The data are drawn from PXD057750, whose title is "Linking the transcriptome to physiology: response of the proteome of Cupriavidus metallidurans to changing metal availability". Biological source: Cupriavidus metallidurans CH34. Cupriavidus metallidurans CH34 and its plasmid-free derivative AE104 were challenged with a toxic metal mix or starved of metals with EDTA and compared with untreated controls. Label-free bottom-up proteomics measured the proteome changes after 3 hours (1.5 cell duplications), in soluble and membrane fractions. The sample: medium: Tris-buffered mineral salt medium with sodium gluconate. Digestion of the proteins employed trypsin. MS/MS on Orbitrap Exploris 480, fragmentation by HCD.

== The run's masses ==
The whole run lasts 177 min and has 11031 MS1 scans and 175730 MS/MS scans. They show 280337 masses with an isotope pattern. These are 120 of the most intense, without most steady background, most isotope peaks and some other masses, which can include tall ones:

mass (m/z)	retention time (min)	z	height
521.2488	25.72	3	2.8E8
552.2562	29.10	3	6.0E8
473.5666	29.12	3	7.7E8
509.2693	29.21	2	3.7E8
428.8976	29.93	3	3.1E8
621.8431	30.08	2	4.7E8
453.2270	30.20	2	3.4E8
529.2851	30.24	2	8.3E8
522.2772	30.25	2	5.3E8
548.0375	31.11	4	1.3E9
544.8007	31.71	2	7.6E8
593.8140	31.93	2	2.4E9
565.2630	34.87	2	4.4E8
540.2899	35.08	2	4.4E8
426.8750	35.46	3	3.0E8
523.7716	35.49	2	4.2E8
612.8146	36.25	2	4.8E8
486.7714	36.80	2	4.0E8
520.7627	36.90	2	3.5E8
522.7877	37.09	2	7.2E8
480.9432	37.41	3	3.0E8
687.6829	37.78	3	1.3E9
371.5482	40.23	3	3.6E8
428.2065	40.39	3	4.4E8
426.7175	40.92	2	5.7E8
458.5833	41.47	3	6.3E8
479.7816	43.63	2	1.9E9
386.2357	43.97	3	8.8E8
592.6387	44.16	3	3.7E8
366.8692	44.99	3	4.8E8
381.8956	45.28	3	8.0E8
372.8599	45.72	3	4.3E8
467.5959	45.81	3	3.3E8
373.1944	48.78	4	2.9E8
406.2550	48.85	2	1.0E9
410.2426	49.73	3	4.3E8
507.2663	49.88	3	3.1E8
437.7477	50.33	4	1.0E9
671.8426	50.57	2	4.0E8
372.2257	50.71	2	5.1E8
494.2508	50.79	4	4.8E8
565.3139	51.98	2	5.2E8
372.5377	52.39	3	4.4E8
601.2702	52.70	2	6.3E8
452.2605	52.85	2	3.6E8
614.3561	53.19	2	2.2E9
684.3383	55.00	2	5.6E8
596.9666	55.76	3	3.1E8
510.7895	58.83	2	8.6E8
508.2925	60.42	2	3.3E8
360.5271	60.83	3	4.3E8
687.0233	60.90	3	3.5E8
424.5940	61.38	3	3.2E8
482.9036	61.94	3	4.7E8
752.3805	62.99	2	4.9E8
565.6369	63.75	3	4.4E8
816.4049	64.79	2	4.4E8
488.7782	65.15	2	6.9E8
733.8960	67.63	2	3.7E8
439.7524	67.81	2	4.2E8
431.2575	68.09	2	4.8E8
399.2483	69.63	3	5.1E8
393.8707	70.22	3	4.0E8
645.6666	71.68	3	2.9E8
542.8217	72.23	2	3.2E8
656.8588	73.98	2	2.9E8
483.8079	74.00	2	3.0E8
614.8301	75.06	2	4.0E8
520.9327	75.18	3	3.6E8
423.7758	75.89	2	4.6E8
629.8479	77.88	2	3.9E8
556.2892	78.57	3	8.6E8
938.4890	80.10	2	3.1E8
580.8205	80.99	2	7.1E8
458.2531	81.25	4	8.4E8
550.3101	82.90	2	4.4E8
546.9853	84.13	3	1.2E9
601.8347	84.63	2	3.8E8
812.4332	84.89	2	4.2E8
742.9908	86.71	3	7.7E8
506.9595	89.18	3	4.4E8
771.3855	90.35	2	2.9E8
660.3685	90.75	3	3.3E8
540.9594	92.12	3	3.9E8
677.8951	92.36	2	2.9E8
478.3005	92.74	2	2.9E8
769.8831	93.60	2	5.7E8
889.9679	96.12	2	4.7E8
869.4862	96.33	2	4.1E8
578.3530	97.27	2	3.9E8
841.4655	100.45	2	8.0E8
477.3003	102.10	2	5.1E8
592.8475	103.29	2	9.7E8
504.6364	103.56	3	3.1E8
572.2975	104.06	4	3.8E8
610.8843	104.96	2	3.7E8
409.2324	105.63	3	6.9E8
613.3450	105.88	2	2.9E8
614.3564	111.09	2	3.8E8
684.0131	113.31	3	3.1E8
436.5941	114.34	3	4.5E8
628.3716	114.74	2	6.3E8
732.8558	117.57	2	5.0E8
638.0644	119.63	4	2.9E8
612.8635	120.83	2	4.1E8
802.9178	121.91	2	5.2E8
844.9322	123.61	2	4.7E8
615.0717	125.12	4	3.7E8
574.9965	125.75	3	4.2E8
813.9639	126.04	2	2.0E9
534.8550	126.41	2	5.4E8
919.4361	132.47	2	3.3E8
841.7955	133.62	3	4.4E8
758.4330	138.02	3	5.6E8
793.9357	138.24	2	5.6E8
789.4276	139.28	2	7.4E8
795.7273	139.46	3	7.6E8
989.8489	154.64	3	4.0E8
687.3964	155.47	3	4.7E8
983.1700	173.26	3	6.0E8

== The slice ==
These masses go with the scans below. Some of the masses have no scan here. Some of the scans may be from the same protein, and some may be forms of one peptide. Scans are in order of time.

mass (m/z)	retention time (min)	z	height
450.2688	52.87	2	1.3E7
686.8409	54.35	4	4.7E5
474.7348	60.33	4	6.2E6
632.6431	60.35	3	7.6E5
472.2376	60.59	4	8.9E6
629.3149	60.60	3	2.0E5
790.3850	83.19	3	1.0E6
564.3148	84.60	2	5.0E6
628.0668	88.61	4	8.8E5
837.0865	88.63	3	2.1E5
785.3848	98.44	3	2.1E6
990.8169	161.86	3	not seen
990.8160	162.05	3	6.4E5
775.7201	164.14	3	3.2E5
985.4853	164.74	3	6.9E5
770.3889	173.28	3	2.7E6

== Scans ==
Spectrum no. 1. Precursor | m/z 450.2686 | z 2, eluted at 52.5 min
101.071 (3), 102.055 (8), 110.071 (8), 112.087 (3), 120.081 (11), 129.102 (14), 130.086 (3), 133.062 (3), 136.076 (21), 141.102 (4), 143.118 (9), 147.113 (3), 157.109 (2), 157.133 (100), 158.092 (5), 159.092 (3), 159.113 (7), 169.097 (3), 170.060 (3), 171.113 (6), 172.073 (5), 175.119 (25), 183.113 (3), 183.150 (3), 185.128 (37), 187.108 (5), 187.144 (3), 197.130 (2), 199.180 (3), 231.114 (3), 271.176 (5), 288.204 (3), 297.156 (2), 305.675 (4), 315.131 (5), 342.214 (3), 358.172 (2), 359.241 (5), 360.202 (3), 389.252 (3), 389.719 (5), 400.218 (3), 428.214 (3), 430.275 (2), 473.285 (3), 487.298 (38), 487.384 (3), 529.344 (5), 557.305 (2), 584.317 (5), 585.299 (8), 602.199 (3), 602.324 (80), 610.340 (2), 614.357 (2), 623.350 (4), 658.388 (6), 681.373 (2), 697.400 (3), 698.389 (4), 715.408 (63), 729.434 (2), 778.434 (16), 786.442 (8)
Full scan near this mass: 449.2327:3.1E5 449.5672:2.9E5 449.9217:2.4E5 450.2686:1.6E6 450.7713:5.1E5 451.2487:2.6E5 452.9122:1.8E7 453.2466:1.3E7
Identified fragments:
175.119: y1 +R
288.204: y2 +I
359.241: y3 +A
529.344: y5 +GI
658.388: y6 +E
729.434: y7 +A
786.442: y8 +G
171.113: b2 +LG
428.214: b5 +AEG
157.109: y1-H2O
158.092: y1-NH3
271.176: y2-NH3
342.214: y3-NH3
143.118: a2
102.055: Imm-E
112.087: Imm-R-NH3
Rank 1: LGAEGIAIR (confidence 0.90)
From: 5-oxoprolinase subunit A (pxpA, Q1LSC6)
Looks chimeric with: VSVNGLPAHIGQR, charge 3, m/z 449.92; its peaks: b2 187.108, y3 360.202, b4 400.218, y4 473.285, y5 610.340, y7 778.434

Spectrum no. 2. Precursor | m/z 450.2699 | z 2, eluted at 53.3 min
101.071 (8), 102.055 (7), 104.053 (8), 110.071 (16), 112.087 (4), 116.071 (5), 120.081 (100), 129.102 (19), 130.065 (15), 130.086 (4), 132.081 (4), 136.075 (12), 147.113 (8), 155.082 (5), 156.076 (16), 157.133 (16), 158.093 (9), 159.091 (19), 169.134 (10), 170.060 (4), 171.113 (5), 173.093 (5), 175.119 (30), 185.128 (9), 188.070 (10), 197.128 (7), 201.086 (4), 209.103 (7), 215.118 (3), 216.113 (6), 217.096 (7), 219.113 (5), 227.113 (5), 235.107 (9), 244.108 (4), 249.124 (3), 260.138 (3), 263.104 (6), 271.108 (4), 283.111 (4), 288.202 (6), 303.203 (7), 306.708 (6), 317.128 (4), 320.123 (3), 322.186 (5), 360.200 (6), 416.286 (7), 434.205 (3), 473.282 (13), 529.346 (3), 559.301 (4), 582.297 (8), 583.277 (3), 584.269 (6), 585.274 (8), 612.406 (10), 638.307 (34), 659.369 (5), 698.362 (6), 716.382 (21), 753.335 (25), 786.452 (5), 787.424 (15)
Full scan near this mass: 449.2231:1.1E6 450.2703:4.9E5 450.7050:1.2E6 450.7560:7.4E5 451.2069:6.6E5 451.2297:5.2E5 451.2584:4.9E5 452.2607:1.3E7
Same precursor as scan 1. The peaks in common include that scan's b2, y1, y2, y5 and y8.
Identified fragments:
175.119: y1 +R
288.202: y2 +I
529.346: y5 +GIA
786.452: y8 +GAE
171.113: b2 +LG
158.093: y1-NH3
102.055: Imm-E
112.087: Imm-R-NH3
Rank 1: LGAEGIAIR (confidence 0.80)
From: 5-oxoprolinase subunit A (pxpA, Q1LSC6), if the peptide is right

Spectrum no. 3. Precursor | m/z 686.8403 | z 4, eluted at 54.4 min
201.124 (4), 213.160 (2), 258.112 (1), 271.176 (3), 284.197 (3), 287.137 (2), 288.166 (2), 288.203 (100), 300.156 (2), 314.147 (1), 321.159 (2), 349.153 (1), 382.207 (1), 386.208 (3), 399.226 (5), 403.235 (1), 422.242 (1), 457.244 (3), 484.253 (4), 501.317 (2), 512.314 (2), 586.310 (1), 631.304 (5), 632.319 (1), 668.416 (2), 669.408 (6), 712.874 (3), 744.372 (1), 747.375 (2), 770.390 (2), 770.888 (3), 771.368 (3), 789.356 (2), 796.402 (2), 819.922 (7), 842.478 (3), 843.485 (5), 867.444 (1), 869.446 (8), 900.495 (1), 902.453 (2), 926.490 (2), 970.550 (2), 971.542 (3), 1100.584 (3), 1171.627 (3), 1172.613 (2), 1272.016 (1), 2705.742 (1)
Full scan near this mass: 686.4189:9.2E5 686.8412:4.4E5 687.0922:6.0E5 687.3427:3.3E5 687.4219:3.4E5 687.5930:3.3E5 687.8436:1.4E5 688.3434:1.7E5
Identified fragments: no assignments
Rank 1: no reliable match

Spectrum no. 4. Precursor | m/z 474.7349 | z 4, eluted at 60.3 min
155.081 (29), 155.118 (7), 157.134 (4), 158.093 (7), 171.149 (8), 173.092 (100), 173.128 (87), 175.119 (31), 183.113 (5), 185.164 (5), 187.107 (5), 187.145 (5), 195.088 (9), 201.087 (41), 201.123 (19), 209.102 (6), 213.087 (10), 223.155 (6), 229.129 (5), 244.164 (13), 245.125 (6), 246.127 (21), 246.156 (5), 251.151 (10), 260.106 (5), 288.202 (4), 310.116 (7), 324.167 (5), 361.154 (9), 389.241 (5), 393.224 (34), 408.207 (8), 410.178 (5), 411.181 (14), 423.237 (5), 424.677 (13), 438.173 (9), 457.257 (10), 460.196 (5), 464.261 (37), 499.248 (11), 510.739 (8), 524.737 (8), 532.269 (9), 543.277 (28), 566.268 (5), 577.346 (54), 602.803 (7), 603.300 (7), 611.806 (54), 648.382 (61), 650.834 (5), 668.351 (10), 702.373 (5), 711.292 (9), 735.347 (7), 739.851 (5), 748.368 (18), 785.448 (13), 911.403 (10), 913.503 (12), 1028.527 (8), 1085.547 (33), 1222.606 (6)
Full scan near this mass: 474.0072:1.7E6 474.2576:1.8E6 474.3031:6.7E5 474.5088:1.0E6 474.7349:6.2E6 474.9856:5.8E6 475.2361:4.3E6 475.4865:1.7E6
Identified fragments:
175.119: y1 +R
246.156: y2 +A
393.224: y3 +F
464.261: y4 +A
577.346: y5 +L
648.382: y6 +A
785.448: y7 +H
913.503: y9 +GA
457.257: y9++
1028.527: y10 +D
1085.547: y11 +G
543.277: y11++
1222.606: y12 +H
611.806: y12++
408.207: y12+++
668.351: y13++ +L
748.368: y14++ +C[Carbamidomethyl]
499.248: y14+++
532.269: y15+++ +V
201.087: b2 +AE
158.093: y1-NH3
229.129: y2-NH3
602.803: y12-H2O++
603.300: y12-NH3++
739.851: y14-NH3++
173.092: a2
173.128: internal-TV-CO
183.113: internal-TV-H2O
195.088: internal-HG
201.123: internal-TV
209.102: internal-AH
223.155: internal-LH-CO
251.151: internal-LH
260.106: internal-VC[Carbamidomethyl]
310.116: internal-HGD
361.154: internal-TVC[Carbamidomethyl]
411.181: internal-C[Carbamidomethyl]LH
Rank 1: AETVC[Carbamidomethyl]LHGDGAHALAFAR (confidence 0.99)
From: 5-oxoprolinase subunit A (pxpA, Q1LSC6)

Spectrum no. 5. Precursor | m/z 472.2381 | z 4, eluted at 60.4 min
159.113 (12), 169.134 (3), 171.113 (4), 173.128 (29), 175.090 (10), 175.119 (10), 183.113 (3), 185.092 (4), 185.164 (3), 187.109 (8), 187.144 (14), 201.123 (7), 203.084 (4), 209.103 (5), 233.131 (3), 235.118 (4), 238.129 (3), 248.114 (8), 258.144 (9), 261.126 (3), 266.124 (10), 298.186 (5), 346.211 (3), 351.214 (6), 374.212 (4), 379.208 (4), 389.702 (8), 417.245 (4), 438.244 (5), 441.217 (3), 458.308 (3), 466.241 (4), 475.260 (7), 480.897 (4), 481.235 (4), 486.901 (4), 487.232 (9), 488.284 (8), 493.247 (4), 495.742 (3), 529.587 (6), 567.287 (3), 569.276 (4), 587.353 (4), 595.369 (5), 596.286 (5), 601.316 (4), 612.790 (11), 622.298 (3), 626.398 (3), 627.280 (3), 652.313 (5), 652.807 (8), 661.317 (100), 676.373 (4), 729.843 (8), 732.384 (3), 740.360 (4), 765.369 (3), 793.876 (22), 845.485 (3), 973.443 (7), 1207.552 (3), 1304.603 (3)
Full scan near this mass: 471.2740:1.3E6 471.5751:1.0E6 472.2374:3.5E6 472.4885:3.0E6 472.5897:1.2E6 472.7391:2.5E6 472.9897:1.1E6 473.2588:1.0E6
Identified fragments:
175.119: y1 +R
379.208: y3 +FG
493.247: y4 +N
622.298: y5 +E
389.702: y6++ +R
495.742: y8++ +PD
569.276: y9++ +F
612.790: y10++ +S
661.317: y11++ +P
441.217: y11+++
729.843: y12++ +H
486.901: y12+++
765.369: y13++ +A
793.876: y14++ +G
529.587: y14+++
567.287: y15+++ +I
596.286: y16+++ +S
187.109: b2 +VS
973.443: y8-NH3
487.232: y8-NH3++
1207.552: y10-NH3
1304.603: y11-NH3
652.313: y11-H2O++
652.807: y11-NH3++
159.113: a2
171.113: internal-IG
173.128: internal-SI-CO
183.113: internal-SI-H2O
185.092: internal-PS
201.123: internal-SI
209.103: internal-AH
235.118: internal-HP
258.144: internal-SIG
266.124: internal-GAH
Rank 1: VSIGAHPSFPDRENFGR (confidence 0.99)
From: 5-oxoprolinase subunit A (pxpA, Q1LSC6)

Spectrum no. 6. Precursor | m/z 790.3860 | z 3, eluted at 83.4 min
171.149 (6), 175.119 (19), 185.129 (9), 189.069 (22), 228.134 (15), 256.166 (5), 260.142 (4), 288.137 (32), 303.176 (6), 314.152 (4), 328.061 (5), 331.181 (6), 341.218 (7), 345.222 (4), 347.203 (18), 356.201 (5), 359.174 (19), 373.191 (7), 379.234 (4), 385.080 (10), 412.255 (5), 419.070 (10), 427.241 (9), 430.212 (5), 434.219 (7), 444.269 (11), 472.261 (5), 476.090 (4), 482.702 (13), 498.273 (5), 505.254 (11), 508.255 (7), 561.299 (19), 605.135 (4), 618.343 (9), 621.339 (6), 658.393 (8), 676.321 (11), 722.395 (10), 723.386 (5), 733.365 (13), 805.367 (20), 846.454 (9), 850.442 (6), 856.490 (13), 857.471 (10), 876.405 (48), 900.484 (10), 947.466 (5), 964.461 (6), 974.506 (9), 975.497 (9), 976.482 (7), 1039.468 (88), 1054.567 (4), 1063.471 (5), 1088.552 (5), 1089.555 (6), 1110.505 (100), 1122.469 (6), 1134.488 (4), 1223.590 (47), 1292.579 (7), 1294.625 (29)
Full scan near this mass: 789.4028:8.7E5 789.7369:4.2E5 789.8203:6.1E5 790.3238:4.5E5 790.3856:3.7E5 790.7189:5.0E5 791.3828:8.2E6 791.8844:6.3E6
Identified fragments:
175.119: y1 +R
508.255: y4 +SM[Oxidation]V
621.339: y5 +L
850.442: y7 +QT
1122.469: b11
1292.579: b13 +VA
658.393: y6-CH4SO
900.484: y8-CH4SO
947.466: y8-NH3
1039.468: b20-H2O++
228.134: a3
Rank 1: GTPGALHEDEDVALNQTLSM[Oxidation]VR (confidence 0.90)
From: 5-oxoprolinase subunit A (pxpA, Q1LSC6)

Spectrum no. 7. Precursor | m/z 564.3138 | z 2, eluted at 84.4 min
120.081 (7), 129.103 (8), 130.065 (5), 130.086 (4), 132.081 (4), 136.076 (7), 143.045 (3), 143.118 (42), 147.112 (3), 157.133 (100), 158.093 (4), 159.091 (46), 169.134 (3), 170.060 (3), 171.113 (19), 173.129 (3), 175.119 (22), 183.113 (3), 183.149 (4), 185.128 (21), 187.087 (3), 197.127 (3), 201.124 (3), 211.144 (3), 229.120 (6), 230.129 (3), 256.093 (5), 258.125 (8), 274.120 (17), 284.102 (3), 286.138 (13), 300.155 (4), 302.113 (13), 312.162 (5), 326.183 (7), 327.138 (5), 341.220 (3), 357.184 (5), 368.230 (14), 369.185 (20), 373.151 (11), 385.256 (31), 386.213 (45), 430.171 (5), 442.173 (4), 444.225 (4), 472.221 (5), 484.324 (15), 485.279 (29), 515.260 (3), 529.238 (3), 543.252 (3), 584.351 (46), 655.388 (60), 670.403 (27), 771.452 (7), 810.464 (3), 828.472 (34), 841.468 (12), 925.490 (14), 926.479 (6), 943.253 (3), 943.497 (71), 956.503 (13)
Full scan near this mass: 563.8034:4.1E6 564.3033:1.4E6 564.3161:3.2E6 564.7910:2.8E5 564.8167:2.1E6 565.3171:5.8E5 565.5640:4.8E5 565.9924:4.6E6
Identified fragments:
175.119: y1 +R
385.256: y3 +PI
484.324: y4 +V
670.403: y5 +W
771.452: y6 +T
828.472: y7 +G
943.497: y8 +D
185.128: b2 +AI
300.155: b3 +D
158.093: y1-NH3
368.230: y3-NH3
810.464: y7-H2O
925.490: y8-H2O
926.479: y8-NH3
157.133: a2
169.134: internal-VP-CO
183.149: internal-PI-CO
197.127: internal-VP
201.124: internal-ID-CO
211.144: internal-PI
229.120: internal-ID
444.225: internal-GTWV
159.091: Imm-W
Rank 1: AIDGTWVPIR (confidence 0.99)
From: 5-oxoprolinase subunit A (pxpA, Q1LSC6)
Looks chimeric with: GIDWAVVPGGR, charge 2, m/z 563.80; its peaks: b2 171.113, b3 286.138, y4 386.213, b4 472.221, y5 485.279, b5 543.252, y6 584.351, y7 655.388, y8 841.468

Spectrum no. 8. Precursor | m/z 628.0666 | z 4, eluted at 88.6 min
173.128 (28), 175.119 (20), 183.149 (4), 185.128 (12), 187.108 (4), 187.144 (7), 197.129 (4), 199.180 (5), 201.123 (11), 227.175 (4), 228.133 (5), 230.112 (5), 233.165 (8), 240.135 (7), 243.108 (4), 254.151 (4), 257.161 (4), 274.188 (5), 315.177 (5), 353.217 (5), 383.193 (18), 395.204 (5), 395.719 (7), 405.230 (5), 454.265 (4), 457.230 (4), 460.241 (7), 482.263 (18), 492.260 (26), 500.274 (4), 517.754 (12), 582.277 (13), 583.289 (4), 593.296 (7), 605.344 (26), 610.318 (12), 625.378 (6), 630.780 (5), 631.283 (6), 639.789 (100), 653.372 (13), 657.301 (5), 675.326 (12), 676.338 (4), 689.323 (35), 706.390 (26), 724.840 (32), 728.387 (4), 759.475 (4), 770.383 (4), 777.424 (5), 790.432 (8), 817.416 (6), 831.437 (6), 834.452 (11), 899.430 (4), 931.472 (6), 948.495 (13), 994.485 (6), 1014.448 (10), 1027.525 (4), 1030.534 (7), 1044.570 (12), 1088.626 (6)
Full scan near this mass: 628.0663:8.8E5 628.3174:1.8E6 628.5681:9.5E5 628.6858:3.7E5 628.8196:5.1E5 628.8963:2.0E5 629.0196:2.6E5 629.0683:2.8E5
Identified fragments:
175.119: y1 +R
274.188: y2 +V
405.230: y3 +M
492.260: y4 +S
605.344: y5 +L
706.390: y6 +T
834.452: y7 +Q
948.495: y8 +N
315.177: b3 +RGT
653.372: b7
790.432: b8 +H
395.719: b8++
460.241: b9++ +E
517.754: b10++ +D
582.277: b11++ +E
639.789: b12++ +D
689.323: b13++ +V
724.840: b14++ +A
257.161: y2-NH3
817.416: y7-NH3
931.472: y8-NH3
395.204: b4-NH3
630.780: b12-H2O++
625.378: a7
173.128: internal-LS-CO
185.128: internal-AL
201.123: internal-LS
228.133: internal-LN
230.112: internal-QT
243.108: internal-NQ
631.283: b12-H2O++ M+1
Rank 1: RGTPGALHEDEDVALNQTLSMVR (confidence 0.99)
From: 5-oxoprolinase subunit A (pxpA, Q1LSC6)

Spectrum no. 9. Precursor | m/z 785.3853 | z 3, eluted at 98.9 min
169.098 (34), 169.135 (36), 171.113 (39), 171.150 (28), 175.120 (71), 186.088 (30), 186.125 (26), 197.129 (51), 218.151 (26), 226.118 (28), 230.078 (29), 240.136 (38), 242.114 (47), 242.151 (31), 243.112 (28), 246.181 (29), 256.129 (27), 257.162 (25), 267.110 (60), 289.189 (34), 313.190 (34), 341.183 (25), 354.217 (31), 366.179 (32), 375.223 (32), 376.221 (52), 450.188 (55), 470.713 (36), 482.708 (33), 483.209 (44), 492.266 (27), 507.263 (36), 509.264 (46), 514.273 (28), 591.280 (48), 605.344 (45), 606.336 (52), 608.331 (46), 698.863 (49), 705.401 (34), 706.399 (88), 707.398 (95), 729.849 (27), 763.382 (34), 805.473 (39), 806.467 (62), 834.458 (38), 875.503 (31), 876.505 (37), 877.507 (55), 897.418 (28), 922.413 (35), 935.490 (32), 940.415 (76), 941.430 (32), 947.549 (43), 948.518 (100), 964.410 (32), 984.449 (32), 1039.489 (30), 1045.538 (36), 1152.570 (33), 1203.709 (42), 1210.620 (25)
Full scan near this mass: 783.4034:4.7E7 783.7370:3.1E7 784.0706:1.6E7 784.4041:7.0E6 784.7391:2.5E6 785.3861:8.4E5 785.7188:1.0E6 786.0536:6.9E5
Identified fragments:
175.120: y1 +R
492.266: y4 +SMV
605.344: y5 +L
706.399: y6 +T
834.458: y7 +Q
948.518: y8 +N
256.129: b3 +GTP
763.382: b8
257.162: y2-NH3
366.179: b5-H2O
707.398: y6 M+1
Rank 1: GTPGALHEDEDVALNQTLSMVR as its M+1 isotope (confidence 0.90)
From: 5-oxoprolinase subunit A (pxpA, Q1LSC6)

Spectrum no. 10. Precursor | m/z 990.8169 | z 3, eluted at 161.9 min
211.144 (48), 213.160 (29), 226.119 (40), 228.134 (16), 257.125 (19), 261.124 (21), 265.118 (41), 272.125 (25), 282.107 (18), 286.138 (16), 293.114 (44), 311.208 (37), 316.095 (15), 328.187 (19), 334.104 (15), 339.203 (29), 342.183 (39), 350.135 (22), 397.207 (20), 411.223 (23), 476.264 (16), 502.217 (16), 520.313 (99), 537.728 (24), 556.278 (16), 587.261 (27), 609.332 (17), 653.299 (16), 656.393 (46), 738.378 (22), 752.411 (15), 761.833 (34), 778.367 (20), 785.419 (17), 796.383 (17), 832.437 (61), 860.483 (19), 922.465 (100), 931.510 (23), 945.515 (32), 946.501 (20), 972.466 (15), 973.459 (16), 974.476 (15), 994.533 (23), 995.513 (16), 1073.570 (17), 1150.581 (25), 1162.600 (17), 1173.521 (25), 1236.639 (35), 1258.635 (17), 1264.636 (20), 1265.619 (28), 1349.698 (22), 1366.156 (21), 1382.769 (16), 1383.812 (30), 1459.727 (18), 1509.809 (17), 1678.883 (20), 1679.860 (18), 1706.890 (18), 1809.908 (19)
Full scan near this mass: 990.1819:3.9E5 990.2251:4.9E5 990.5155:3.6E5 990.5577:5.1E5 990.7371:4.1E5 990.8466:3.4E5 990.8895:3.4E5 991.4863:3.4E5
Identified fragments:
476.264: y4
832.437: y8
945.515: y9 +I
1073.570: y10 +Q
1236.639: y11 +Y
1349.698: y12 +L
502.217: b8++
537.728: b9++ +A
1173.521: b10 +V
587.261: b10++
761.833: b13++ +YAD
350.135: a3
Rank 1: TEM[Oxidation]QRDPEAVYADVLYQIGALDAMVR (confidence 0.90)
From: 5-oxoprolinase subunit A (pxpA, Q1LSC6)

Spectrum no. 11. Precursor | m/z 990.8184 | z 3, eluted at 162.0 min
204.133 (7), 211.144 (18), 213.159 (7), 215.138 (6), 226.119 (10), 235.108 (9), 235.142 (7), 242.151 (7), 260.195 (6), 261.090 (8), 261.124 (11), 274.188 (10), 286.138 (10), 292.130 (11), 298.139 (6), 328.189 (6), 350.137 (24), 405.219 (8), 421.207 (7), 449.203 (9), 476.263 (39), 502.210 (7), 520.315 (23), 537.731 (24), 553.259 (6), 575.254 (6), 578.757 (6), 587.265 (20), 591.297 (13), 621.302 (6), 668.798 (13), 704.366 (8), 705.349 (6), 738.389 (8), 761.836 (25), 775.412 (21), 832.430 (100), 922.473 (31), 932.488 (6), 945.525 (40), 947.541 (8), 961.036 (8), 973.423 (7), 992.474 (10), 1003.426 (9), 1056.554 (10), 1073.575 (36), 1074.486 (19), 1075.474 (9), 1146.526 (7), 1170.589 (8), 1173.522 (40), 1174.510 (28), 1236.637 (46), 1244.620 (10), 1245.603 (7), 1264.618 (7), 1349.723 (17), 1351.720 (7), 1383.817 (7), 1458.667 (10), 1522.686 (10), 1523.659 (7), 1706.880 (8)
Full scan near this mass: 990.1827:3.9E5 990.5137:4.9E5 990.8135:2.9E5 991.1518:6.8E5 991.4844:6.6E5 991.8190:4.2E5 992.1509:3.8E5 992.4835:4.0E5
The same precursor as scan 10 and at about the same time. The peaks in common include that scan's b10++, b13++, y4, y8, y9, y10, y11 and y12.
Identified fragments:
274.188: y2 +VR
476.263: y4 +AM
591.297: y5 +D
704.366: y6 +L
775.412: y7 +A
832.430: y8 +G
945.525: y9 +I
1073.575: y10 +Q
1236.637: y11 +Y
1349.723: y12 +L
1003.426: b8
502.210: b8++
537.731: b9++ +A
1173.522: b10 +V
587.265: b10++
668.798: b11++ +Y
761.836: b13++ +AD
1056.554: y10-NH3
578.757: b10-NH3++
350.137: a3
213.159: internal-VL
235.108: internal-YA
242.151: internal-QI
286.138: internal-ADV
292.130: internal-YQ
298.139: internal-PEA
328.189: internal-DVL
449.203: internal-VYAD
Rank 1: TEM[Oxidation]QRDPEAVYADVLYQIGALDAMVR (confidence 0.99)
From: 5-oxoprolinase subunit A (pxpA, Q1LSC6)
Looks chimeric with: GAGPALNDVLAGQVPIMVDNLPSSMPYIK, charge 3, m/z 989.85; its peaks: y2 260.195, y4 520.315, y6 738.389, y8 922.473, y11 1264.618

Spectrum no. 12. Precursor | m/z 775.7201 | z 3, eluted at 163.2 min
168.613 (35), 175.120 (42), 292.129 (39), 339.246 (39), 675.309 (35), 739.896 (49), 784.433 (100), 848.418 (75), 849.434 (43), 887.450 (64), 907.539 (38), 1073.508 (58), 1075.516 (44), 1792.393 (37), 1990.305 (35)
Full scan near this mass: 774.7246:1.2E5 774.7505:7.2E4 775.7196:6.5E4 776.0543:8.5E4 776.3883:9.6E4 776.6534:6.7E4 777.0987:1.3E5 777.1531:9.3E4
Identified fragments:
175.120: y1 +R
848.418: y8
675.309: b6
1073.508: b10
784.433: y8-CH4SO
Rank 1: DPEAVYADVLYQIGALDAM[Oxidation]VR (confidence 0.60)
From: 5-oxoprolinase subunit A (pxpA, Q1LSC6), if the peptide is right

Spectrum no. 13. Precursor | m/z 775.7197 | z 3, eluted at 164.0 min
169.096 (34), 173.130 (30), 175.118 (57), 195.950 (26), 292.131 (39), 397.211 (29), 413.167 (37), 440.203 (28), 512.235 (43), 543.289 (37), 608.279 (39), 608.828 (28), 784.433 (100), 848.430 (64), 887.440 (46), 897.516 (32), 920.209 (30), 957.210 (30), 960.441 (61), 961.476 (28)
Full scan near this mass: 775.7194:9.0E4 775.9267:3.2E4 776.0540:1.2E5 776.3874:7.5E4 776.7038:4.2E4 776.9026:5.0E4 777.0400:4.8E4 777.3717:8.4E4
Identified fragments:
175.118: y1 +R
848.430: y8
413.167: b4
512.235: b5 +V
960.441: b9
543.289: y5-CH4SO
784.433: y8-CH4SO
897.516: y9-CH4SO
397.211: internal-PEAV
Rank 1: DPEAVYADVLYQIGALDAM[Oxidation]VR (confidence 0.90)
From: 5-oxoprolinase subunit A (pxpA, Q1LSC6)

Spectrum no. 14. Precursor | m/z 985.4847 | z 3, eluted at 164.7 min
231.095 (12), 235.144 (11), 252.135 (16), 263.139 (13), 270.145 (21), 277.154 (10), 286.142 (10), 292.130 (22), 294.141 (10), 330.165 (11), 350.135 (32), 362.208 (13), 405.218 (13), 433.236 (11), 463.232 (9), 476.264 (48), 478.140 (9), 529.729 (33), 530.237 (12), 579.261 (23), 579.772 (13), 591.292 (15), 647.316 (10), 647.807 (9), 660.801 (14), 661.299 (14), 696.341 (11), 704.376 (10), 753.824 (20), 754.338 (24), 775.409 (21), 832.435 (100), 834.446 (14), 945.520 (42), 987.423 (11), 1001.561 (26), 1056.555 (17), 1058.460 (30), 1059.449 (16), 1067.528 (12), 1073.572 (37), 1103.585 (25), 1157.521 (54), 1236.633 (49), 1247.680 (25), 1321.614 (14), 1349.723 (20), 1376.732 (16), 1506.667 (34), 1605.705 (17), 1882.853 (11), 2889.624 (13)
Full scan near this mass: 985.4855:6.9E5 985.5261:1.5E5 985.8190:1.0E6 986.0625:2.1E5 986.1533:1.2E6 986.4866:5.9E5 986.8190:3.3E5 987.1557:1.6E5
Relative to scan 10, the neutral mass is about 16.00 Da lighter. The peaks in common include that scan's y4, y8, y9, y10, y11 and y12. Moved by the same mass, divided by the ion's charge: that scan's b9++ to 529.729, b10 to 1157.521, b10++ to 579.261, b13++ to 753.824.
Identified fragments:
476.264: y4
591.292: y5 +D
704.376: y6 +L
775.409: y7 +A
832.435: y8 +G
945.520: y9 +I
1073.572: y10 +Q
1236.633: y11 +Y
1349.723: y12 +L
231.095: b2 +TE
987.423: b8
1058.460: b9 +A
529.729: b9++
1157.521: b10 +V
579.261: b10++
660.801: b11++ +Y
1506.667: b13 +AD
753.824: b13++
1605.705: b14 +V
1056.555: y10-NH3
235.144: internal-VY-CO
263.139: internal-VY
277.154: internal-LY
292.130: internal-YQ
350.135: internal-YAD
661.299: b11++ M+1
Rank 1: TEMQRDPEAVYADVLYQIGALDAMVR (confidence 0.99)
From: 5-oxoprolinase subunit A (pxpA, Q1LSC6)

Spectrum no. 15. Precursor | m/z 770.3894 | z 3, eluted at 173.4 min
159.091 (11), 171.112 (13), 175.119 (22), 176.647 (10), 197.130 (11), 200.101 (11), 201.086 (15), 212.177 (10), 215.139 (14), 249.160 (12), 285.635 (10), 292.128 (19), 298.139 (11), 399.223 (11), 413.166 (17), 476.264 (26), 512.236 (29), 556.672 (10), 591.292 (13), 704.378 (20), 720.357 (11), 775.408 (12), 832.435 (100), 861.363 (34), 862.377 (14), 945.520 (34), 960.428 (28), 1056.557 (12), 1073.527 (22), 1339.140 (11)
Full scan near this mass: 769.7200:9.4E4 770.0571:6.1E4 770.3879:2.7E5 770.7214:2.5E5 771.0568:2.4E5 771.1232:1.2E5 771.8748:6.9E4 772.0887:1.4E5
Relative to scan 13, this peptide measures about 15.99 Da lighter. Shared peaks include scan 13's b4, b5, b9 and y1. Shifted by that mass: scan 13's y8 to 832.435.
Identified fragments:
175.119: y1 +R
476.264: y4 +AMV
591.292: y5 +D
704.378: y6 +L
775.408: y7 +A
832.435: y8 +G
945.520: y9 +I
413.166: b4
512.236: b5 +V
861.363: b8 +YAD
960.428: b9 +V
1056.557: y10-NH3
171.112: internal-AV
201.086: internal-EA
292.128: internal-YQ
298.139: internal-PEA
399.223: internal-ADVL
Rank 1: DPEAVYADVLYQIGALDAMVR (confidence 0.99)
From: 5-oxoprolinase subunit A (pxpA, Q1LSC6)

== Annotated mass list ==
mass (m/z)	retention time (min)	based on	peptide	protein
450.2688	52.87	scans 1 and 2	LGAEGIAIR	pxpA
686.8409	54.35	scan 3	unknown	-
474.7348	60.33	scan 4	AETVC[Carbamidomethyl]LHGDGAHALAFAR	pxpA
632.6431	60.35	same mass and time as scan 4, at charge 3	AETVC[Carbamidomethyl]LHGDGAHALAFAR	pxpA
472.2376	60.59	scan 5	VSIGAHPSFPDRENFGR	pxpA
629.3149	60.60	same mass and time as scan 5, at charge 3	VSIGAHPSFPDRENFGR	pxpA
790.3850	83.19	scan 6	GTPGALHEDEDVALNQTLSM[Oxidation]VR	pxpA
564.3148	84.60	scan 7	AIDGTWVPIR	pxpA
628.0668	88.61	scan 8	RGTPGALHEDEDVALNQTLSMVR	pxpA
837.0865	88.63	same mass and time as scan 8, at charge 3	RGTPGALHEDEDVALNQTLSMVR	pxpA
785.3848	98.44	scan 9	GTPGALHEDEDVALNQTLSMVR as its M+1 isotope	pxpA
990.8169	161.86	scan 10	TEM[Oxidation]QRDPEAVYADVLYQIGALDAMVR	pxpA
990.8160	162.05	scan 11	TEM[Oxidation]QRDPEAVYADVLYQIGALDAMVR	pxpA
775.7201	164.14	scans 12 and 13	DPEAVYADVLYQIGALDAM[Oxidation]VR	pxpA
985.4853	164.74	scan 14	TEMQRDPEAVYADVLYQIGALDAMVR	pxpA
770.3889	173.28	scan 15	DPEAVYADVLYQIGALDAMVR	pxpA

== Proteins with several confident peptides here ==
- Scans 1, 4, 5, 6, 7, 8, 9, 10, 11, 13, 14 and 15: 8 peptides of 5-oxoprolinase subunit A (pxpA, Q1LSC6). These scans cover residues 52-94, 174-196, 202-229 and 235-243 of its 246 residues. Scans 2 and 12 may belong here too.